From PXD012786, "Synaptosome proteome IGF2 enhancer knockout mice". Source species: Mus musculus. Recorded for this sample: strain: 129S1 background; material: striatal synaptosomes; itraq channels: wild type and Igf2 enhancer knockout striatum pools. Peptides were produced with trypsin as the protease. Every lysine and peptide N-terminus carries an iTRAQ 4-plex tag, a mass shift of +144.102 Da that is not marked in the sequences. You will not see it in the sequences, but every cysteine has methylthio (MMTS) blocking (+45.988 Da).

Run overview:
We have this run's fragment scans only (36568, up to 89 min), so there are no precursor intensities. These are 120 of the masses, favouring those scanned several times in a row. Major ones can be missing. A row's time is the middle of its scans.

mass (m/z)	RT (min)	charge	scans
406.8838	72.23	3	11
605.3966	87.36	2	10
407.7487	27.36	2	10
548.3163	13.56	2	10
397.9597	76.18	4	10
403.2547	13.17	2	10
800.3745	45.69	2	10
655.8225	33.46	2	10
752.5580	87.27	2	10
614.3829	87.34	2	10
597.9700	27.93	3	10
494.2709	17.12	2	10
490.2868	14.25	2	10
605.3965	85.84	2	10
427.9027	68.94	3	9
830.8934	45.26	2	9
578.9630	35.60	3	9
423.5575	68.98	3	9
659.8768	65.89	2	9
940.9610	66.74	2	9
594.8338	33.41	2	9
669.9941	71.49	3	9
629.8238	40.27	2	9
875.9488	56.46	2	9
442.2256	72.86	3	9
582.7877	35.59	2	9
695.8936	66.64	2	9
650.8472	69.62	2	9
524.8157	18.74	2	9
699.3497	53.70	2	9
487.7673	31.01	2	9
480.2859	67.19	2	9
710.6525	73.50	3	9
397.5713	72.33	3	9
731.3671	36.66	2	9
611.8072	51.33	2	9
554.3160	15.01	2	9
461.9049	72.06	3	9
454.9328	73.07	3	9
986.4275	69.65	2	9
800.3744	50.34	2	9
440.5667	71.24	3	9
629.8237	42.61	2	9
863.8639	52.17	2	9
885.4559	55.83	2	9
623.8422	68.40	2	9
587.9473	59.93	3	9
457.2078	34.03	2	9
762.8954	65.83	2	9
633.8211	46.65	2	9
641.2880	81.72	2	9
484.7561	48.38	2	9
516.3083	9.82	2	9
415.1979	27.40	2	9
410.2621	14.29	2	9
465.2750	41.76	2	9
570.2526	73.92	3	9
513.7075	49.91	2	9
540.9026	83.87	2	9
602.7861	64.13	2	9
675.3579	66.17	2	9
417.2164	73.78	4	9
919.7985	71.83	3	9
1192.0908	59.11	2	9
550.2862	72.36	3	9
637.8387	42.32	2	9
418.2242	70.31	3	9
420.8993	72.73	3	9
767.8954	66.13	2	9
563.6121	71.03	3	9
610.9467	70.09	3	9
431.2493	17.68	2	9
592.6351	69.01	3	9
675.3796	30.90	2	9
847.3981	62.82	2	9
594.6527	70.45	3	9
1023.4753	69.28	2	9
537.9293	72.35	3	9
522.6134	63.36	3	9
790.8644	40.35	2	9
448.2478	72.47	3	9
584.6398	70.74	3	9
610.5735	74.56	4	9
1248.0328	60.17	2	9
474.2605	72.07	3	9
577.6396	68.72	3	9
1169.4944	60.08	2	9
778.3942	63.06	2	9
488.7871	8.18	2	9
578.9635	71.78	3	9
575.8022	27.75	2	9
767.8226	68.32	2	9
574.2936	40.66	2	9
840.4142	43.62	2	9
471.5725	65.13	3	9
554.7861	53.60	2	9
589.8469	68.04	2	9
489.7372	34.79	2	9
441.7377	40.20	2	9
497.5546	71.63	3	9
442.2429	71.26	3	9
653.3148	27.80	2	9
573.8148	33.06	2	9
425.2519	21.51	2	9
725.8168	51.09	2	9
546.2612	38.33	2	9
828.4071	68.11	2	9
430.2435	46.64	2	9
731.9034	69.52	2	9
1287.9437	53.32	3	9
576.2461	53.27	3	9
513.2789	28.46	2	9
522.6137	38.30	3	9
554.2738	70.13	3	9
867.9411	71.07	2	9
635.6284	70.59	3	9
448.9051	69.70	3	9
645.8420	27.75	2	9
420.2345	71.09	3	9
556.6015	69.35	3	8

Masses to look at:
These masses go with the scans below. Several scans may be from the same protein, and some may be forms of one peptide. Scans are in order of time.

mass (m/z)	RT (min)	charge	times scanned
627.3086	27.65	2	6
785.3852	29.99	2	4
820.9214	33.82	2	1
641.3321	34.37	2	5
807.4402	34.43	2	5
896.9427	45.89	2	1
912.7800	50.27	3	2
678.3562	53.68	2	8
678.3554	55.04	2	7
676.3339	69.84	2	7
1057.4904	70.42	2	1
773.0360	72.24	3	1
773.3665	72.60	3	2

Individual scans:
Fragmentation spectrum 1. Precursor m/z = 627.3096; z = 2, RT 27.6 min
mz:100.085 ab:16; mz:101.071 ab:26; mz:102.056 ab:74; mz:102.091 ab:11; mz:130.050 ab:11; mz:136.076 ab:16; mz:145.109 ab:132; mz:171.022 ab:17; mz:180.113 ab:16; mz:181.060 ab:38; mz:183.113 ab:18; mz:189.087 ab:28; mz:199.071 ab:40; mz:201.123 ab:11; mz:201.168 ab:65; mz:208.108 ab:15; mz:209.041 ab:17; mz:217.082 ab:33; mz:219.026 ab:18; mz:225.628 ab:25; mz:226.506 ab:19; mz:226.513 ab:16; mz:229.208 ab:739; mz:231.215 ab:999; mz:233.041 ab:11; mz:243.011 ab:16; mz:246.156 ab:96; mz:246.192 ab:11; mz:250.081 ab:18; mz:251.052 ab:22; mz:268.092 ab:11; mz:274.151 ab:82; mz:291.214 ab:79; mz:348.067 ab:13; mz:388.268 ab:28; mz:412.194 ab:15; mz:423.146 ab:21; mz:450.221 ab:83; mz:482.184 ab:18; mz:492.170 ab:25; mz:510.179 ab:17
Leading candidate: ECSEVQPK
Confidence in the match: 45%
Competing matches: something unlisted, 55%
Source protein: NADH dehydrogenase [ubiquinone] 1 alpha subcomplex subunit 2 (Ndufa2, Q9CQ75), if the peptide is right
Fragment matches:
y1: 291.214
y2: 388.268
b1: 274.151
b2: 423.146
b3: 510.179
b3-H2O: 492.170
a1: 246.156
a3: 482.184
imm(Q): 101.071
imm(E): 102.056
cleaved tag: 145.109

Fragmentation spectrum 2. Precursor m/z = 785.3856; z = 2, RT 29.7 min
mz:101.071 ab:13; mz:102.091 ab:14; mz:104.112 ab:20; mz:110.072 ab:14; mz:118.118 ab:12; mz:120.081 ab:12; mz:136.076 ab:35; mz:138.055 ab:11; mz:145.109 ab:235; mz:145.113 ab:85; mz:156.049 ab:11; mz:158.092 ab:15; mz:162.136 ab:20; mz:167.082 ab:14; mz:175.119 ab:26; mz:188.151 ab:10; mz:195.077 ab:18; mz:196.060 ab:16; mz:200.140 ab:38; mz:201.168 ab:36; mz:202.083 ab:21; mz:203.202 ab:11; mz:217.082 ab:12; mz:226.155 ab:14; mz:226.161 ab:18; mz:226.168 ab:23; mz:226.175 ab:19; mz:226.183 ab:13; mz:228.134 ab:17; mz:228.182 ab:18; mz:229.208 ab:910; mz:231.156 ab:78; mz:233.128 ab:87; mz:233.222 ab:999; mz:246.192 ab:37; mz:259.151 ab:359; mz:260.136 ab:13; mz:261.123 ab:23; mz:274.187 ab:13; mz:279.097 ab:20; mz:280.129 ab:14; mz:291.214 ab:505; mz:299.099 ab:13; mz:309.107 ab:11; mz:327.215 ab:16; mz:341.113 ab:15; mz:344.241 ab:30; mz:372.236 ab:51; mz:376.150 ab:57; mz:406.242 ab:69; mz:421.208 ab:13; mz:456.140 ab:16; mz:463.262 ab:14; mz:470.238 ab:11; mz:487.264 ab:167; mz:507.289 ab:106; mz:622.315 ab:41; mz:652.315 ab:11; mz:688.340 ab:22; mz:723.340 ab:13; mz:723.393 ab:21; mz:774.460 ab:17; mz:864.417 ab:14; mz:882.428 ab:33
Leading candidate: NIDSNPYDTDK
Confidence in the match: 99%
Source protein: Vesicle-fusing ATPase (Nsf, P46460)
Fragment matches:
y1: 291.214
y2: 406.242
y3: 507.289
y4: 622.315
y6: 882.428
b1: 259.151
b2: 372.236
b3: 487.264
b5: 688.340
y1-NH3: 274.187
y6-H2O: 864.417
b3-NH3: 470.238
a1: 231.156
a2: 344.241
PYD internal: 376.150
imm(Y): 136.076
cleaved tag: 145.109

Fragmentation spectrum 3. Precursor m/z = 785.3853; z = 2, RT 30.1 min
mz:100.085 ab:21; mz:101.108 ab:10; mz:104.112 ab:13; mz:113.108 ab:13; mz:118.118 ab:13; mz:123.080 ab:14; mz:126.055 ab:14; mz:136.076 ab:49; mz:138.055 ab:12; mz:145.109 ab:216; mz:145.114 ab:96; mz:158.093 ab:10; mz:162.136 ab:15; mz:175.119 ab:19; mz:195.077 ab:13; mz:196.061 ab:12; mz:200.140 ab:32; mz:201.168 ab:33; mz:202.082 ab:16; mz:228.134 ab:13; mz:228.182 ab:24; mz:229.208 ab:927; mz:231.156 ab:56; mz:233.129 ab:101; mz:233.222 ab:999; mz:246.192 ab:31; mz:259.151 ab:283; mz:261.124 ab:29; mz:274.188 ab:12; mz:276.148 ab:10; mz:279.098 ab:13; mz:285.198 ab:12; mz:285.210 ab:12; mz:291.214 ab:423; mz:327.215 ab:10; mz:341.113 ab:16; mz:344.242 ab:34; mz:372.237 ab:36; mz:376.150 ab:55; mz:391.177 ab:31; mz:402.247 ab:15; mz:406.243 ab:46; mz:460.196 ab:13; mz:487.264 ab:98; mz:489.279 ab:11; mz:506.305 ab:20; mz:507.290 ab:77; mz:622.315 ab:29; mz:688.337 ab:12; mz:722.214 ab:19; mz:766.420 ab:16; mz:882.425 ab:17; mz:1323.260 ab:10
The same precursor as scan 2 and at about the same time. Shared peaks include that scan's b2, b3, b5, y1, y2, y3, y4 and y6.
Leading candidate: NIDSNPYDTDK
Confidence in the match: 99%
Source protein: Vesicle-fusing ATPase (Nsf, P46460)
Fragment matches:
y1: 291.214
y2: 406.243
y3: 507.290
y4: 622.315
y6: 882.425
b1: 259.151
b2: 372.237
b3: 487.264
b5: 688.337
y1-NH3: 274.188
y3-H2O: 489.279
a1: 231.156
a2: 344.242
PYD internal: 376.150
imm(Y): 136.076
cleaved tag: 145.109

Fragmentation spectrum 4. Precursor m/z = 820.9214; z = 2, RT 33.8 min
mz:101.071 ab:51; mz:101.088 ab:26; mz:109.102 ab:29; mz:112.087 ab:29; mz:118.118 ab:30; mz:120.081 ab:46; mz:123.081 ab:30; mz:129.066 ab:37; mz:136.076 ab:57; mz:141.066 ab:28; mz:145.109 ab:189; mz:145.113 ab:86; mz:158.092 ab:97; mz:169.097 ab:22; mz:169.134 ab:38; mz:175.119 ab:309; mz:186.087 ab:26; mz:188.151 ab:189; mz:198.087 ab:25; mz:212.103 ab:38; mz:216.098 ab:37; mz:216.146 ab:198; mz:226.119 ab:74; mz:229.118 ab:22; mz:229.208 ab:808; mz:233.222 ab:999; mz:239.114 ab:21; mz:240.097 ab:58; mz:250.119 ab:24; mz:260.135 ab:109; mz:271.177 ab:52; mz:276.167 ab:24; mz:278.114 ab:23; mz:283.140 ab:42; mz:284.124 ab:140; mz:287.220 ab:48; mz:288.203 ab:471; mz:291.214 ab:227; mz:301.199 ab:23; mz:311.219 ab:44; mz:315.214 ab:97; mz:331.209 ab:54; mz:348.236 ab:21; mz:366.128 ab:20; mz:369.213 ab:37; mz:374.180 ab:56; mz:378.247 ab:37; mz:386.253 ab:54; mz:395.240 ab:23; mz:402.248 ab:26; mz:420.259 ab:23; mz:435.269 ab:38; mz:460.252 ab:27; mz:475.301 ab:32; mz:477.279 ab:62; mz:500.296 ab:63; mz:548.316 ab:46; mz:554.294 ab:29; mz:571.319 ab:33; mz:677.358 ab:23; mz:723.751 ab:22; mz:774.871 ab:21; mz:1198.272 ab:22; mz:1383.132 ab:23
Leading candidate: AVANYDSVEAGEK
Confidence in the match: 99%
Source protein: Peroxisomal multifunctional enzyme type 2 (Hsd17b4, P51660)
Fragment matches:
y1: 291.214
y2: 420.259
y3: 477.279
y4: 548.316
y5: 677.358
b1: 216.146
b2: 315.214
b3: 386.253
b4: 500.296
y2-H2O: 402.248
y3-NH3: 460.252
a1: 188.151
a2: 287.220
imm(Y): 136.076
cleaved tag: 145.109

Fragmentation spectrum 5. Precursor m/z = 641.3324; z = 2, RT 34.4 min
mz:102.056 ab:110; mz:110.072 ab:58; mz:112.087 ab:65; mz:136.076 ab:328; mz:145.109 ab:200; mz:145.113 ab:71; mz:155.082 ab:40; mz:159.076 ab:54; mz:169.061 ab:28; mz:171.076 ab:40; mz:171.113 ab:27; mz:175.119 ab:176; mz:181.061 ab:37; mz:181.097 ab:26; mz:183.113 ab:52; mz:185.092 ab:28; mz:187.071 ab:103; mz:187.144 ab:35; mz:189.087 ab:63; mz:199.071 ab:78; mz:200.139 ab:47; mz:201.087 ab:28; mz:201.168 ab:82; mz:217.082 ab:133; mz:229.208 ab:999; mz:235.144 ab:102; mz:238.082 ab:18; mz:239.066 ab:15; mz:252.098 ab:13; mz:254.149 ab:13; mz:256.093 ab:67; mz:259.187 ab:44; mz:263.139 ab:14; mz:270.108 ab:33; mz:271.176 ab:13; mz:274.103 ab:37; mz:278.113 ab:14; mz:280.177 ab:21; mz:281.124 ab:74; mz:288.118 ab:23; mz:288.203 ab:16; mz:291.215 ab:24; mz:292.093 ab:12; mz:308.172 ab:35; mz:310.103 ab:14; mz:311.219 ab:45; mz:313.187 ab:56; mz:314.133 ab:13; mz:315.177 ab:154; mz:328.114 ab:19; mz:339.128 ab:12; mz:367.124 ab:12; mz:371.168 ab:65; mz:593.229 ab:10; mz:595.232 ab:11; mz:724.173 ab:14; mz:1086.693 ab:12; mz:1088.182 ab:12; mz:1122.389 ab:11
Leading candidate: YVGESEANIR
Confidence in the match: 90%
Source protein: Vesicle-fusing ATPase (Nsf, P46460)
Fragment matches:
y1: 175.119
y2: 288.203
b1: 308.172
y2-NH3: 271.176
a1: 280.177
imm(E): 102.056
imm(R-NH3): 112.087
imm(Y): 136.076
cleaved tag: 145.109

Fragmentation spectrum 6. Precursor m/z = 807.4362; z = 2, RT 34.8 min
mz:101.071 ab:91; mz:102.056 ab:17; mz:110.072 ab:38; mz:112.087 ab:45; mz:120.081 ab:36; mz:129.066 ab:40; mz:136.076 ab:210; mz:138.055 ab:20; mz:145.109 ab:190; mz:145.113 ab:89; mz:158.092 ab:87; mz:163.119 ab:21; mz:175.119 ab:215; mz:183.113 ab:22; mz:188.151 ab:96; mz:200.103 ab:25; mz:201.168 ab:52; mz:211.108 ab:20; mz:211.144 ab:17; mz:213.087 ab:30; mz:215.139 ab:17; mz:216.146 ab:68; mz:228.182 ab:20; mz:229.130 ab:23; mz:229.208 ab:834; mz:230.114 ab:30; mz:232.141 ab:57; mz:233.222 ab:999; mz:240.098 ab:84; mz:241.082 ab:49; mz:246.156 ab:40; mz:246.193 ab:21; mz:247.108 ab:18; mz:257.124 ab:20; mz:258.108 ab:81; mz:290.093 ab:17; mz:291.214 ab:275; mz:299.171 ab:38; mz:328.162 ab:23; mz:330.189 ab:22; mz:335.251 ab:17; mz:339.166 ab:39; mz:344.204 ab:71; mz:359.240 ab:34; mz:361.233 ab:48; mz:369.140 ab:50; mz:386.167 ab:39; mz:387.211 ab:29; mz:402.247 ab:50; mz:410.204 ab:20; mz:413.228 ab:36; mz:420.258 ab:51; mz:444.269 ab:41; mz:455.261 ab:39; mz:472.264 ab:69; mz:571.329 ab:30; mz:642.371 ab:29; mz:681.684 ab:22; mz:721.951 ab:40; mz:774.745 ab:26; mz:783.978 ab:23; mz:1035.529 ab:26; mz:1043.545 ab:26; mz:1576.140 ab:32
Leading candidate: AQQVAVQEQEIAR
Confidence in the match: 99%
Source protein: Flotillin-1 (Flot1, O08917)
Fragment matches:
y1: 175.119
y2: 246.156
y3: 359.240
y9: 1043.545
b1: 216.146
b2: 344.204
b3: 472.264
b4: 571.329
b5: 642.371
y1-NH3: 158.092
y2-NH3: 229.130
a1: 188.151
a3: 444.269
imm(Q): 101.071
imm(E): 102.056
imm(R-NH3): 112.087
cleaved tag: 145.109

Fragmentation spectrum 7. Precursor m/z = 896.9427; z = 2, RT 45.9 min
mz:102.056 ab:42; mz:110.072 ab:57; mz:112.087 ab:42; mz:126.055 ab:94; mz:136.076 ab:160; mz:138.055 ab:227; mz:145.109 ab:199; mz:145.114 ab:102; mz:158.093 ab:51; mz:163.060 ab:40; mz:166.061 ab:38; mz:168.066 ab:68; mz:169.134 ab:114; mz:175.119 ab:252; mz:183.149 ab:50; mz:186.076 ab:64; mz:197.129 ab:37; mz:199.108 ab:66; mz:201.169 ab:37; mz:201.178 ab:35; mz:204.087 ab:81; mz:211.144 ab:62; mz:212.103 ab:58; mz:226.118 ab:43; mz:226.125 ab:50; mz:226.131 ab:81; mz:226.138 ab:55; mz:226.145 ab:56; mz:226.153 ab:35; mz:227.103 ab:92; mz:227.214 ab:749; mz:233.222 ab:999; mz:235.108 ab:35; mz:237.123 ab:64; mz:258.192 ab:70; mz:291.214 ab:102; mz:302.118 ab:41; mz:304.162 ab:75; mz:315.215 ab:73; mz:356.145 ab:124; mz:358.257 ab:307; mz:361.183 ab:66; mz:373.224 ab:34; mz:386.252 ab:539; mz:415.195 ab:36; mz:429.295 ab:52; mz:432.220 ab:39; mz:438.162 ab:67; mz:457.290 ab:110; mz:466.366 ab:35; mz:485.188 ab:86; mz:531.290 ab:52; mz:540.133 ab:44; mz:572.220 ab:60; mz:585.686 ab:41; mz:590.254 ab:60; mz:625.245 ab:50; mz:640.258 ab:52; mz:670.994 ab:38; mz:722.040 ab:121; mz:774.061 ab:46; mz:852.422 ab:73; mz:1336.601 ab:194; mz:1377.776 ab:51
Leading candidate: LGAAPEEESAYVAGER
Confidence in the match: 99%
Source protein: NSFL1 cofactor p47 (Nsfl1c, Q9CZ44)
Fragment matches:
y1: 175.119
y2: 304.162
y3: 361.183
y4: 432.220
y5: 531.290
y8: 852.422
y12: 1336.601
b1: 258.192
b2: 315.215
b3: 386.252
b4: 457.290
y1-NH3: 158.093
y4-NH3: 415.195
a3: 358.257
a4: 429.295
PEE internal: 356.145
PEEE internal: 485.188
PEEES internal: 572.220
imm(E): 102.056
imm(R-NH3): 112.087
imm(Y): 136.076
cleaved tag: 145.109

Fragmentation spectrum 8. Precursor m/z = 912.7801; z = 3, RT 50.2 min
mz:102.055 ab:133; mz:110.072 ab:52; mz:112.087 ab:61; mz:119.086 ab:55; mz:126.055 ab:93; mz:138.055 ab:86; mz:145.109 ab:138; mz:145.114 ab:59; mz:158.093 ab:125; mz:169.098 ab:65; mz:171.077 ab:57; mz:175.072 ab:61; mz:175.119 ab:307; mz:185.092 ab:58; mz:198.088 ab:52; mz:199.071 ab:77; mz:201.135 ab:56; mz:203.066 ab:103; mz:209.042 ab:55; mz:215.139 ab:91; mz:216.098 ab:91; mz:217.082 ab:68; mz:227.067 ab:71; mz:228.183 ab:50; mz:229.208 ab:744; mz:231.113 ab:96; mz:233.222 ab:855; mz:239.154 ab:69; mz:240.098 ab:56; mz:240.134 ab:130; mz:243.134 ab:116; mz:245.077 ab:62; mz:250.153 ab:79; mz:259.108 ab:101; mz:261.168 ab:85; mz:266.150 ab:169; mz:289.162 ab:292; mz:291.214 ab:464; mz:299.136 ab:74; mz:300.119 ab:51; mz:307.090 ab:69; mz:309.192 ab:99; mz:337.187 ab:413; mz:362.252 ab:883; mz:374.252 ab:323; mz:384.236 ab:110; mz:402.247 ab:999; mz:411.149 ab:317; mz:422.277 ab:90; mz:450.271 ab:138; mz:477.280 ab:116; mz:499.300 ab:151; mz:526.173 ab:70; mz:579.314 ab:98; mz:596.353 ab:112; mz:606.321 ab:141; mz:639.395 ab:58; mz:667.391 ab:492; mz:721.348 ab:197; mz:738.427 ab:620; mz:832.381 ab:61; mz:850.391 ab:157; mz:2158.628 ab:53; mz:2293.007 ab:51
Leading candidate: GSLPPAALESSDSTNTTIEDEDAK
Confidence in the match: 99%
Source protein: calcium/calmodulin-dependent protein kinase (Camk2b, Q5SVI1)
Fragment matches:
y1: 291.214
y2: 362.252
y3: 477.280
y4: 606.321
y5: 721.348
y6: 850.391
b2: 289.162
b3: 402.247
b4: 499.300
b5: 596.353
b6: 667.391
b7: 738.427
y6-H2O: 832.381
b3-H2O: 384.236
a2: 261.168
a3: 374.252
a6: 639.395
PA internal: 169.098
SS internal: 175.072
TN-H2O internal: 198.088
ES-H2O internal: 199.071
SD internal: 203.066
TI internal: 215.139
TN internal: 216.098
ES internal: 217.082
ED-H2O internal: 227.067
PAA internal: 240.134
LE internal: 243.134
ED internal: 245.077
PPA internal: 266.150
PPAA internal: 337.187
PPAAL internal: 450.271
PPAALE internal: 579.314
imm(E): 102.055
cleaved tag: 145.109

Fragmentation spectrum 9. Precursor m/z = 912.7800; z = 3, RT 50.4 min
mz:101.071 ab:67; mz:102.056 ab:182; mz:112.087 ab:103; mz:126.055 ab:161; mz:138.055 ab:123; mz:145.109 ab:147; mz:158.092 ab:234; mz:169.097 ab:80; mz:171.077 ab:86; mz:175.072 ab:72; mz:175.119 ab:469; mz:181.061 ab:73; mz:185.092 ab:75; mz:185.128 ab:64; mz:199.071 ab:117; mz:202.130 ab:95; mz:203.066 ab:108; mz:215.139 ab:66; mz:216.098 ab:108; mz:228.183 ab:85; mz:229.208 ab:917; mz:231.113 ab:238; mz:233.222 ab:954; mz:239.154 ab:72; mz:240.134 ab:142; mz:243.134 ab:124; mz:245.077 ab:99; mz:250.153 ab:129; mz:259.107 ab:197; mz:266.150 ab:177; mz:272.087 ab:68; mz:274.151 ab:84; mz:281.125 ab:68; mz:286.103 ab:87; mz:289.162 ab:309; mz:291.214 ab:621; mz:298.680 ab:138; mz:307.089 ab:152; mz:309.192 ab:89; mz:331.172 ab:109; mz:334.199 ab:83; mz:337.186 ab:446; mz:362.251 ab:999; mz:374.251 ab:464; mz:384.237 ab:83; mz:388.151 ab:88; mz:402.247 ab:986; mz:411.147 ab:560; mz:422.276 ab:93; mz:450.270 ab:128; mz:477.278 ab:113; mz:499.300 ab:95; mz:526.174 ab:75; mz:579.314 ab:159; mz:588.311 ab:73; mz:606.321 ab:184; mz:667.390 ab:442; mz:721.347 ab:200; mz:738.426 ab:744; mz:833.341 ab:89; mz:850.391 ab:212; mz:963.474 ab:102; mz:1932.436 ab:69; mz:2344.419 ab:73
The same precursor as scan 8 and at about the same time. Recurring here: that scan's b6, b7, y1, y2, y3, y4, y5 and y6.
Leading candidate: GSLPPAALESSDSTNTTIEDEDAK
Confidence in the match: 99%
Source protein: calcium/calmodulin-dependent protein kinase (Camk2b, Q5SVI1)
Fragment matches:
y1: 291.214
y2: 362.251
y3: 477.278
y4: 606.321
y5: 721.347
y6: 850.391
y7: 963.474
b1: 202.130
b2: 289.162
b3: 402.247
b4: 499.300
b6: 667.390
b7: 738.426
y4-H2O: 588.311
b3-H2O: 384.237
a3: 374.251
PA internal: 169.097
SS internal: 175.072
AL internal: 185.128
SD internal: 203.066
TI internal: 215.139
TN internal: 216.098
PAA internal: 240.134
LE internal: 243.134
ED internal: 245.077
PPA internal: 266.150
PPAA internal: 337.186
PPAAL internal: 450.270
PPAALE internal: 579.314
imm(E): 102.056
cleaved tag: 145.109

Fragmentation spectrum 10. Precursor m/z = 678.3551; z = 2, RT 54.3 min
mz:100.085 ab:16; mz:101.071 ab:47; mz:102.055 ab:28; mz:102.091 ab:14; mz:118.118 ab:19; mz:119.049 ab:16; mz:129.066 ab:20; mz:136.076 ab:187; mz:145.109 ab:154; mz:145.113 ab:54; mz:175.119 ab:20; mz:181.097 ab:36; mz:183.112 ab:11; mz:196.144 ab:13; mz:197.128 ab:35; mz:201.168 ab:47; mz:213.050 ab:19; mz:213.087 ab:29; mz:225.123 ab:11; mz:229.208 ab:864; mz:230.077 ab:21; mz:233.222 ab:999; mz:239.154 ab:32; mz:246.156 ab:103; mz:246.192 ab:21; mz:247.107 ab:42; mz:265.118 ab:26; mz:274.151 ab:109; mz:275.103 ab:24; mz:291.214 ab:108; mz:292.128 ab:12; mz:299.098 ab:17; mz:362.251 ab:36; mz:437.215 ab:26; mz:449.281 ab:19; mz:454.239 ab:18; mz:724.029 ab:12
Leading candidate: EYQLNDSAK
Confidence in the match: 99%
Source protein: Guanine nucleotide-binding protein G(o) subunit alpha (Gnao1, P18872)
Fragment matches:
y1: 291.214
y2: 362.251
y3: 449.281
b1: 274.151
b2: 437.215
a1: 246.156
imm(Q): 101.071
imm(E): 102.055
imm(Y): 136.076
cleaved tag: 145.109

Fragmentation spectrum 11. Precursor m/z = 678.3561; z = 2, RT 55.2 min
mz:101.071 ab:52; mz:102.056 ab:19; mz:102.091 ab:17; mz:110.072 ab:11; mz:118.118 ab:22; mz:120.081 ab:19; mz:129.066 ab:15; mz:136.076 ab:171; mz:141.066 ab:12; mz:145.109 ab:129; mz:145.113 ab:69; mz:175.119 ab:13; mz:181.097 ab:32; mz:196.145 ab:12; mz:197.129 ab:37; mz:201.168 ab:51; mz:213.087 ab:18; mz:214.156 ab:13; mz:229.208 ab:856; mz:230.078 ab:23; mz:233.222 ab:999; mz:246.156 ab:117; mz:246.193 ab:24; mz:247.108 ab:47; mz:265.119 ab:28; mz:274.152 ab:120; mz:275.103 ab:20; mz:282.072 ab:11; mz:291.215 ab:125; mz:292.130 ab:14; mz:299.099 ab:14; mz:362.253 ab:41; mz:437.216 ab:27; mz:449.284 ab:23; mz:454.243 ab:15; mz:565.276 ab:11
The same precursor as scan 10. The peaks in common include scan 10's b1, b2, y1, y2 and y3.
Leading candidate: EYQLNDSAK
Confidence in the match: 99%
Source protein: Guanine nucleotide-binding protein G(o) subunit alpha (Gnao1, P18872)
Fragment matches:
y1: 291.215
y2: 362.253
y3: 449.284
b1: 274.152
b2: 437.216
b3: 565.276
a1: 246.156
imm(Q): 101.071
imm(E): 102.056
imm(Y): 136.076
cleaved tag: 145.109

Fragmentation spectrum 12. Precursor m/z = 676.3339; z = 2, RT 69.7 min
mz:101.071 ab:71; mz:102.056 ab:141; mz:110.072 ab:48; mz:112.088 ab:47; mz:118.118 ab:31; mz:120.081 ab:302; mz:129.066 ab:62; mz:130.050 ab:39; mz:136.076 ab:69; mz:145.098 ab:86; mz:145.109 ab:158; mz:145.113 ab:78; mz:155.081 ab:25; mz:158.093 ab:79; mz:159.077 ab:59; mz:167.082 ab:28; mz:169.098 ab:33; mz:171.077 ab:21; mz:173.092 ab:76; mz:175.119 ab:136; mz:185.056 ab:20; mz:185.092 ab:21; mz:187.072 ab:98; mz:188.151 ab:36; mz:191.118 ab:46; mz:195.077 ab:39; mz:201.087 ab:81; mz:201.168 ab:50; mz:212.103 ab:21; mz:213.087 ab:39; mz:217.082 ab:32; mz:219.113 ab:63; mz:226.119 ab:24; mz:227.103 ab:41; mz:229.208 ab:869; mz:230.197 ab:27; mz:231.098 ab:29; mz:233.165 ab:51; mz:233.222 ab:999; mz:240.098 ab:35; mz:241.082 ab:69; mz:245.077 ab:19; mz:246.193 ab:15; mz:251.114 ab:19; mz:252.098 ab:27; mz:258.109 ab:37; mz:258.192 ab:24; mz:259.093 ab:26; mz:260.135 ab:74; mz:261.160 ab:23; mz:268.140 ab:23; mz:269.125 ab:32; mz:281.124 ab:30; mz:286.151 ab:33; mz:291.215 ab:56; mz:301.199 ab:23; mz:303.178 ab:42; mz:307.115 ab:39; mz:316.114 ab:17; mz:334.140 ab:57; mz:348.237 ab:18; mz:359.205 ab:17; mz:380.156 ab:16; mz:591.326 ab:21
Leading candidate: LFADAEEEQR
Confidence in the match: 90%
Source protein: Vesicle-fusing ATPase (Nsf, P46460)
Fragment matches:
y1: 175.119
y2: 303.178
b1: 258.192
b4: 591.326
y1-NH3: 158.093
y2-NH3: 286.151
a1: 230.197
imm(Q): 101.071
imm(E): 102.056
imm(R-NH3): 112.088
imm(F): 120.081
cleaved tag: 145.109

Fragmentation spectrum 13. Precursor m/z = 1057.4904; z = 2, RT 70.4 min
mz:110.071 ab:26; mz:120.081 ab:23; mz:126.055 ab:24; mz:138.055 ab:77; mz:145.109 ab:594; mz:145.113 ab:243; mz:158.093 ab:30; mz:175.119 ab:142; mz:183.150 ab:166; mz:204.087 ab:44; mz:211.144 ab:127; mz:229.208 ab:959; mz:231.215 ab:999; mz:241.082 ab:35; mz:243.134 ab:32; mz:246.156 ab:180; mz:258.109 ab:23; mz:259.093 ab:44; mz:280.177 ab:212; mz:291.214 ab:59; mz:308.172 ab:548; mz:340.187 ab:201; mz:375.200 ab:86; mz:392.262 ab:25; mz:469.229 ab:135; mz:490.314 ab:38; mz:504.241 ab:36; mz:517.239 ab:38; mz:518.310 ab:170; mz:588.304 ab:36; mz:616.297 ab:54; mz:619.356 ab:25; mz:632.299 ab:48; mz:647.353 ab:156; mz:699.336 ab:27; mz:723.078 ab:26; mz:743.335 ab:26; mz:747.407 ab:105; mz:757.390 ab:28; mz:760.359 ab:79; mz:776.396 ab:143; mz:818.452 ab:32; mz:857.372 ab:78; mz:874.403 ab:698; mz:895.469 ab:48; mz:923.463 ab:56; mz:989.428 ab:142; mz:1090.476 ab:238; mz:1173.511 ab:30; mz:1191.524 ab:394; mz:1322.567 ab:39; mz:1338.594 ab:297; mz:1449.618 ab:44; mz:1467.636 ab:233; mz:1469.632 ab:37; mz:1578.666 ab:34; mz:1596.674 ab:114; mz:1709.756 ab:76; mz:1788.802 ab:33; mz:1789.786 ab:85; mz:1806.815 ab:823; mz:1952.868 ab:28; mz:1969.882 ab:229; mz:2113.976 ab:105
Leading candidate: YPLEEFTTDNQQEEAR
Confidence in the match: 99%
Source protein: 4-aminobutyrate aminotransferase, mitochondrial (Abat, P61922)
Fragment matches:
y1: 175.119
y2: 246.156
y3: 375.200
y4: 504.241
y5: 632.299
y6: 760.359
y7: 874.403
y8: 989.428
y9: 1090.476
y10: 1191.524
y11: 1338.594
y12: 1467.636
y13: 1596.674
y14: 1709.756
y15: 1806.815
b1: 308.172
b3: 518.310
b4: 647.353
b5: 776.396
b6: 923.463
y1-NH3: 158.093
y6-NH3: 743.335
y7-NH3: 857.372
y10-H2O: 1173.511
y12-H2O: 1449.618
y13-H2O: 1578.666
y15-H2O: 1788.802
y15-NH3: 1789.786
a1: 280.177
a3: 490.314
a4: 619.356
a6: 895.469
precursor: 2113.976
PL-CO internal: 183.150
PL internal: 211.144
EE-H2O internal: 241.082
LE internal: 243.134
QE internal: 258.109
EE internal: 259.093
PLE internal: 340.187
PLEE internal: 469.229
PLEEF internal: 616.297
imm(F): 120.081
cleaved tag: 145.109

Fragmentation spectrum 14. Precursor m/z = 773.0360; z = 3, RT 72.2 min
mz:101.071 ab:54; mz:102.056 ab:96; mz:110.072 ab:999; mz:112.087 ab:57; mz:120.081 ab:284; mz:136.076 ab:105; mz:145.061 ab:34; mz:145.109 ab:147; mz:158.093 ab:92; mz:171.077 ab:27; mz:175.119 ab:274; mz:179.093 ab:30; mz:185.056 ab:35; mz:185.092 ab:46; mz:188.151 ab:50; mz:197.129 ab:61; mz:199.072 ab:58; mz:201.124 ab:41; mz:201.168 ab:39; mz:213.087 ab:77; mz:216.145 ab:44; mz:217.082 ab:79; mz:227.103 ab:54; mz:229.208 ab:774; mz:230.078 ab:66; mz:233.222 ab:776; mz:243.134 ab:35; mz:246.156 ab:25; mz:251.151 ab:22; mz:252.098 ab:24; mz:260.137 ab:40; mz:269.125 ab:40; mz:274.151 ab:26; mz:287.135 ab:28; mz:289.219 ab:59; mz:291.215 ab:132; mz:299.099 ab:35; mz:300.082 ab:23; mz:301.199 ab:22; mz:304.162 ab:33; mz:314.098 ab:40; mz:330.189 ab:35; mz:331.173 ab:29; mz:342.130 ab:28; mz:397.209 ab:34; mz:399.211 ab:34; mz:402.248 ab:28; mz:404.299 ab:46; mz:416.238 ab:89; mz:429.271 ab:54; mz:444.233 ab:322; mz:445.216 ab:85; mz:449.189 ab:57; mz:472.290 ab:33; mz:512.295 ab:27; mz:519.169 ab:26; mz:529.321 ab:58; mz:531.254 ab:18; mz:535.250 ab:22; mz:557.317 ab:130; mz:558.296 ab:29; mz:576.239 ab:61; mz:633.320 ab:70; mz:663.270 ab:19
Leading candidate: ANNLHSGDNFQLNDSEIER
Confidence in the match: 90%
Source protein: Oxysterol-binding protein-related protein 8 (Osbpl8, B9EJ86)
Fragment matches:
y1: 175.119
y2: 304.162
y5: 633.320
b1: 216.145
b2: 330.189
b3: 444.233
b4: 557.317
y1-NH3: 158.093
y2-NH3: 287.135
a1: 188.151
a3: 416.238
a4: 529.321
imm(Q): 101.071
imm(E): 102.056
imm(H): 110.072
imm(R-NH3): 112.087
imm(F): 120.081
cleaved tag: 145.109

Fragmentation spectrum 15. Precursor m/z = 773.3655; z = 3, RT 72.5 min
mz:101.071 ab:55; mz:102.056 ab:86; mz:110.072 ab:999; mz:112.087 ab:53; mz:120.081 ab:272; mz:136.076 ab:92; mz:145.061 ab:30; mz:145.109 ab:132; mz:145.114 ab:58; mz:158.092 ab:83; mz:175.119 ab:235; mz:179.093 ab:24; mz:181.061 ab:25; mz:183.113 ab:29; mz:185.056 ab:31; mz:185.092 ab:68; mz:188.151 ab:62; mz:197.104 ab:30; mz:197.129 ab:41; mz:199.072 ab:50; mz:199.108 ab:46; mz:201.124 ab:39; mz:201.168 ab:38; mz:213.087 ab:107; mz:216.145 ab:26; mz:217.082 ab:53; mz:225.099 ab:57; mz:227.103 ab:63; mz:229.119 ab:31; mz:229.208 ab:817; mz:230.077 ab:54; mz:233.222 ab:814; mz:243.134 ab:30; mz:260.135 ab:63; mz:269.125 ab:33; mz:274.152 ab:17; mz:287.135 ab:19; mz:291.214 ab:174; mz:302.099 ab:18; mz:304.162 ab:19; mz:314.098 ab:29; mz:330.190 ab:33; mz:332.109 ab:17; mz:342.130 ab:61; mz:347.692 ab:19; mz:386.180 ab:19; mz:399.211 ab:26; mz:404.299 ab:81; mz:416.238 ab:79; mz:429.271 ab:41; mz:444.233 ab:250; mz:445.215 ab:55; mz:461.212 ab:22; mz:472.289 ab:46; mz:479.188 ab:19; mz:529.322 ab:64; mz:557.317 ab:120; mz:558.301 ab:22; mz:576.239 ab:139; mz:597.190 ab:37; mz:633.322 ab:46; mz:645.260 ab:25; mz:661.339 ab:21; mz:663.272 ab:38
Leading candidate: ANNLHSGDNFQLNDSEIER picked at isotope +1
Confidence in the match: 25%
Competing matches: ANNLHSGDN[Deamidated]FQLNDSEIER, 20%; ANNLHSGDNFQLN[Deamidated]DSEIER, 15%; ANNLHSGDNFQ[Deamidated]LNDSEIER, 5%; something unlisted, 35%
Deamidation and a 13C precursor both add about 1 Da.
Source protein: Oxysterol-binding protein-related protein 8 (Osbpl8, B9EJ86), if the peptide is right
Fragment matches (first sequence):
y1: 175.119
y2: 304.162
y5: 633.322
b1: 216.145
b2: 330.190
b3: 444.233
b4: 557.317
b5++: 347.692
y1-NH3: 158.092
y2-NH3: 287.135
a1: 188.151
a3: 416.238
a4: 529.322
DSE-H2O internal: 314.098
DSE internal: 332.109
imm(Q): 101.071
imm(E): 102.056
imm(H): 110.072
imm(R-NH3): 112.087
imm(F): 120.081
cleaved tag: 145.109

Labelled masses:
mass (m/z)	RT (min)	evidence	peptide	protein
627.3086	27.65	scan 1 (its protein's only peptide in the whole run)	ECSEVQPK (only a guess)	Ndufa2, if the peptide is right (rests on one peptide)
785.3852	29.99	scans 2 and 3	NIDSNPYDTDK	Nsf
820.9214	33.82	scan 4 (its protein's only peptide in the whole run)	AVANYDSVEAGEK	Hsd17b4 (rests on one peptide)
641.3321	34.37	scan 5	YVGESEANIR	Nsf
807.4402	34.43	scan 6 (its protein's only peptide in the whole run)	AQQVAVQEQEIAR	Flot1 (rests on one peptide)
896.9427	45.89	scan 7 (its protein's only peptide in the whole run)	LGAAPEEESAYVAGER	Nsfl1c (rests on one peptide)
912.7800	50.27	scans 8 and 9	GSLPPAALESSDSTNTTIEDEDAK	Camk2b
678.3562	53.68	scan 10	EYQLNDSAK	Gnao1
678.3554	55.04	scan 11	EYQLNDSAK	Gnao1
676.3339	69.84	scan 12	LFADAEEEQR	Nsf
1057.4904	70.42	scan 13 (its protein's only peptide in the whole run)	YPLEEFTTDNQQEEAR	Abat (rests on one peptide)
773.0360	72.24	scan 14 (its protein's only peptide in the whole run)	ANNLHSGDNFQLNDSEIER	Osbpl8 (rests on one peptide)
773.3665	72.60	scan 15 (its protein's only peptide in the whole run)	ANNLHSGDNFQLNDSEIER picked at isotope +1 (only a guess)	Osbpl8, if the peptide is right (rests on one peptide)

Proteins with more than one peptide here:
- Scans 2, 3, 5 and 12: 3 peptides of Vesicle-fusing ATPase (Nsf, P46460). These scans cover residues 106-116, 294-303 and 305-314 of its 744 residues.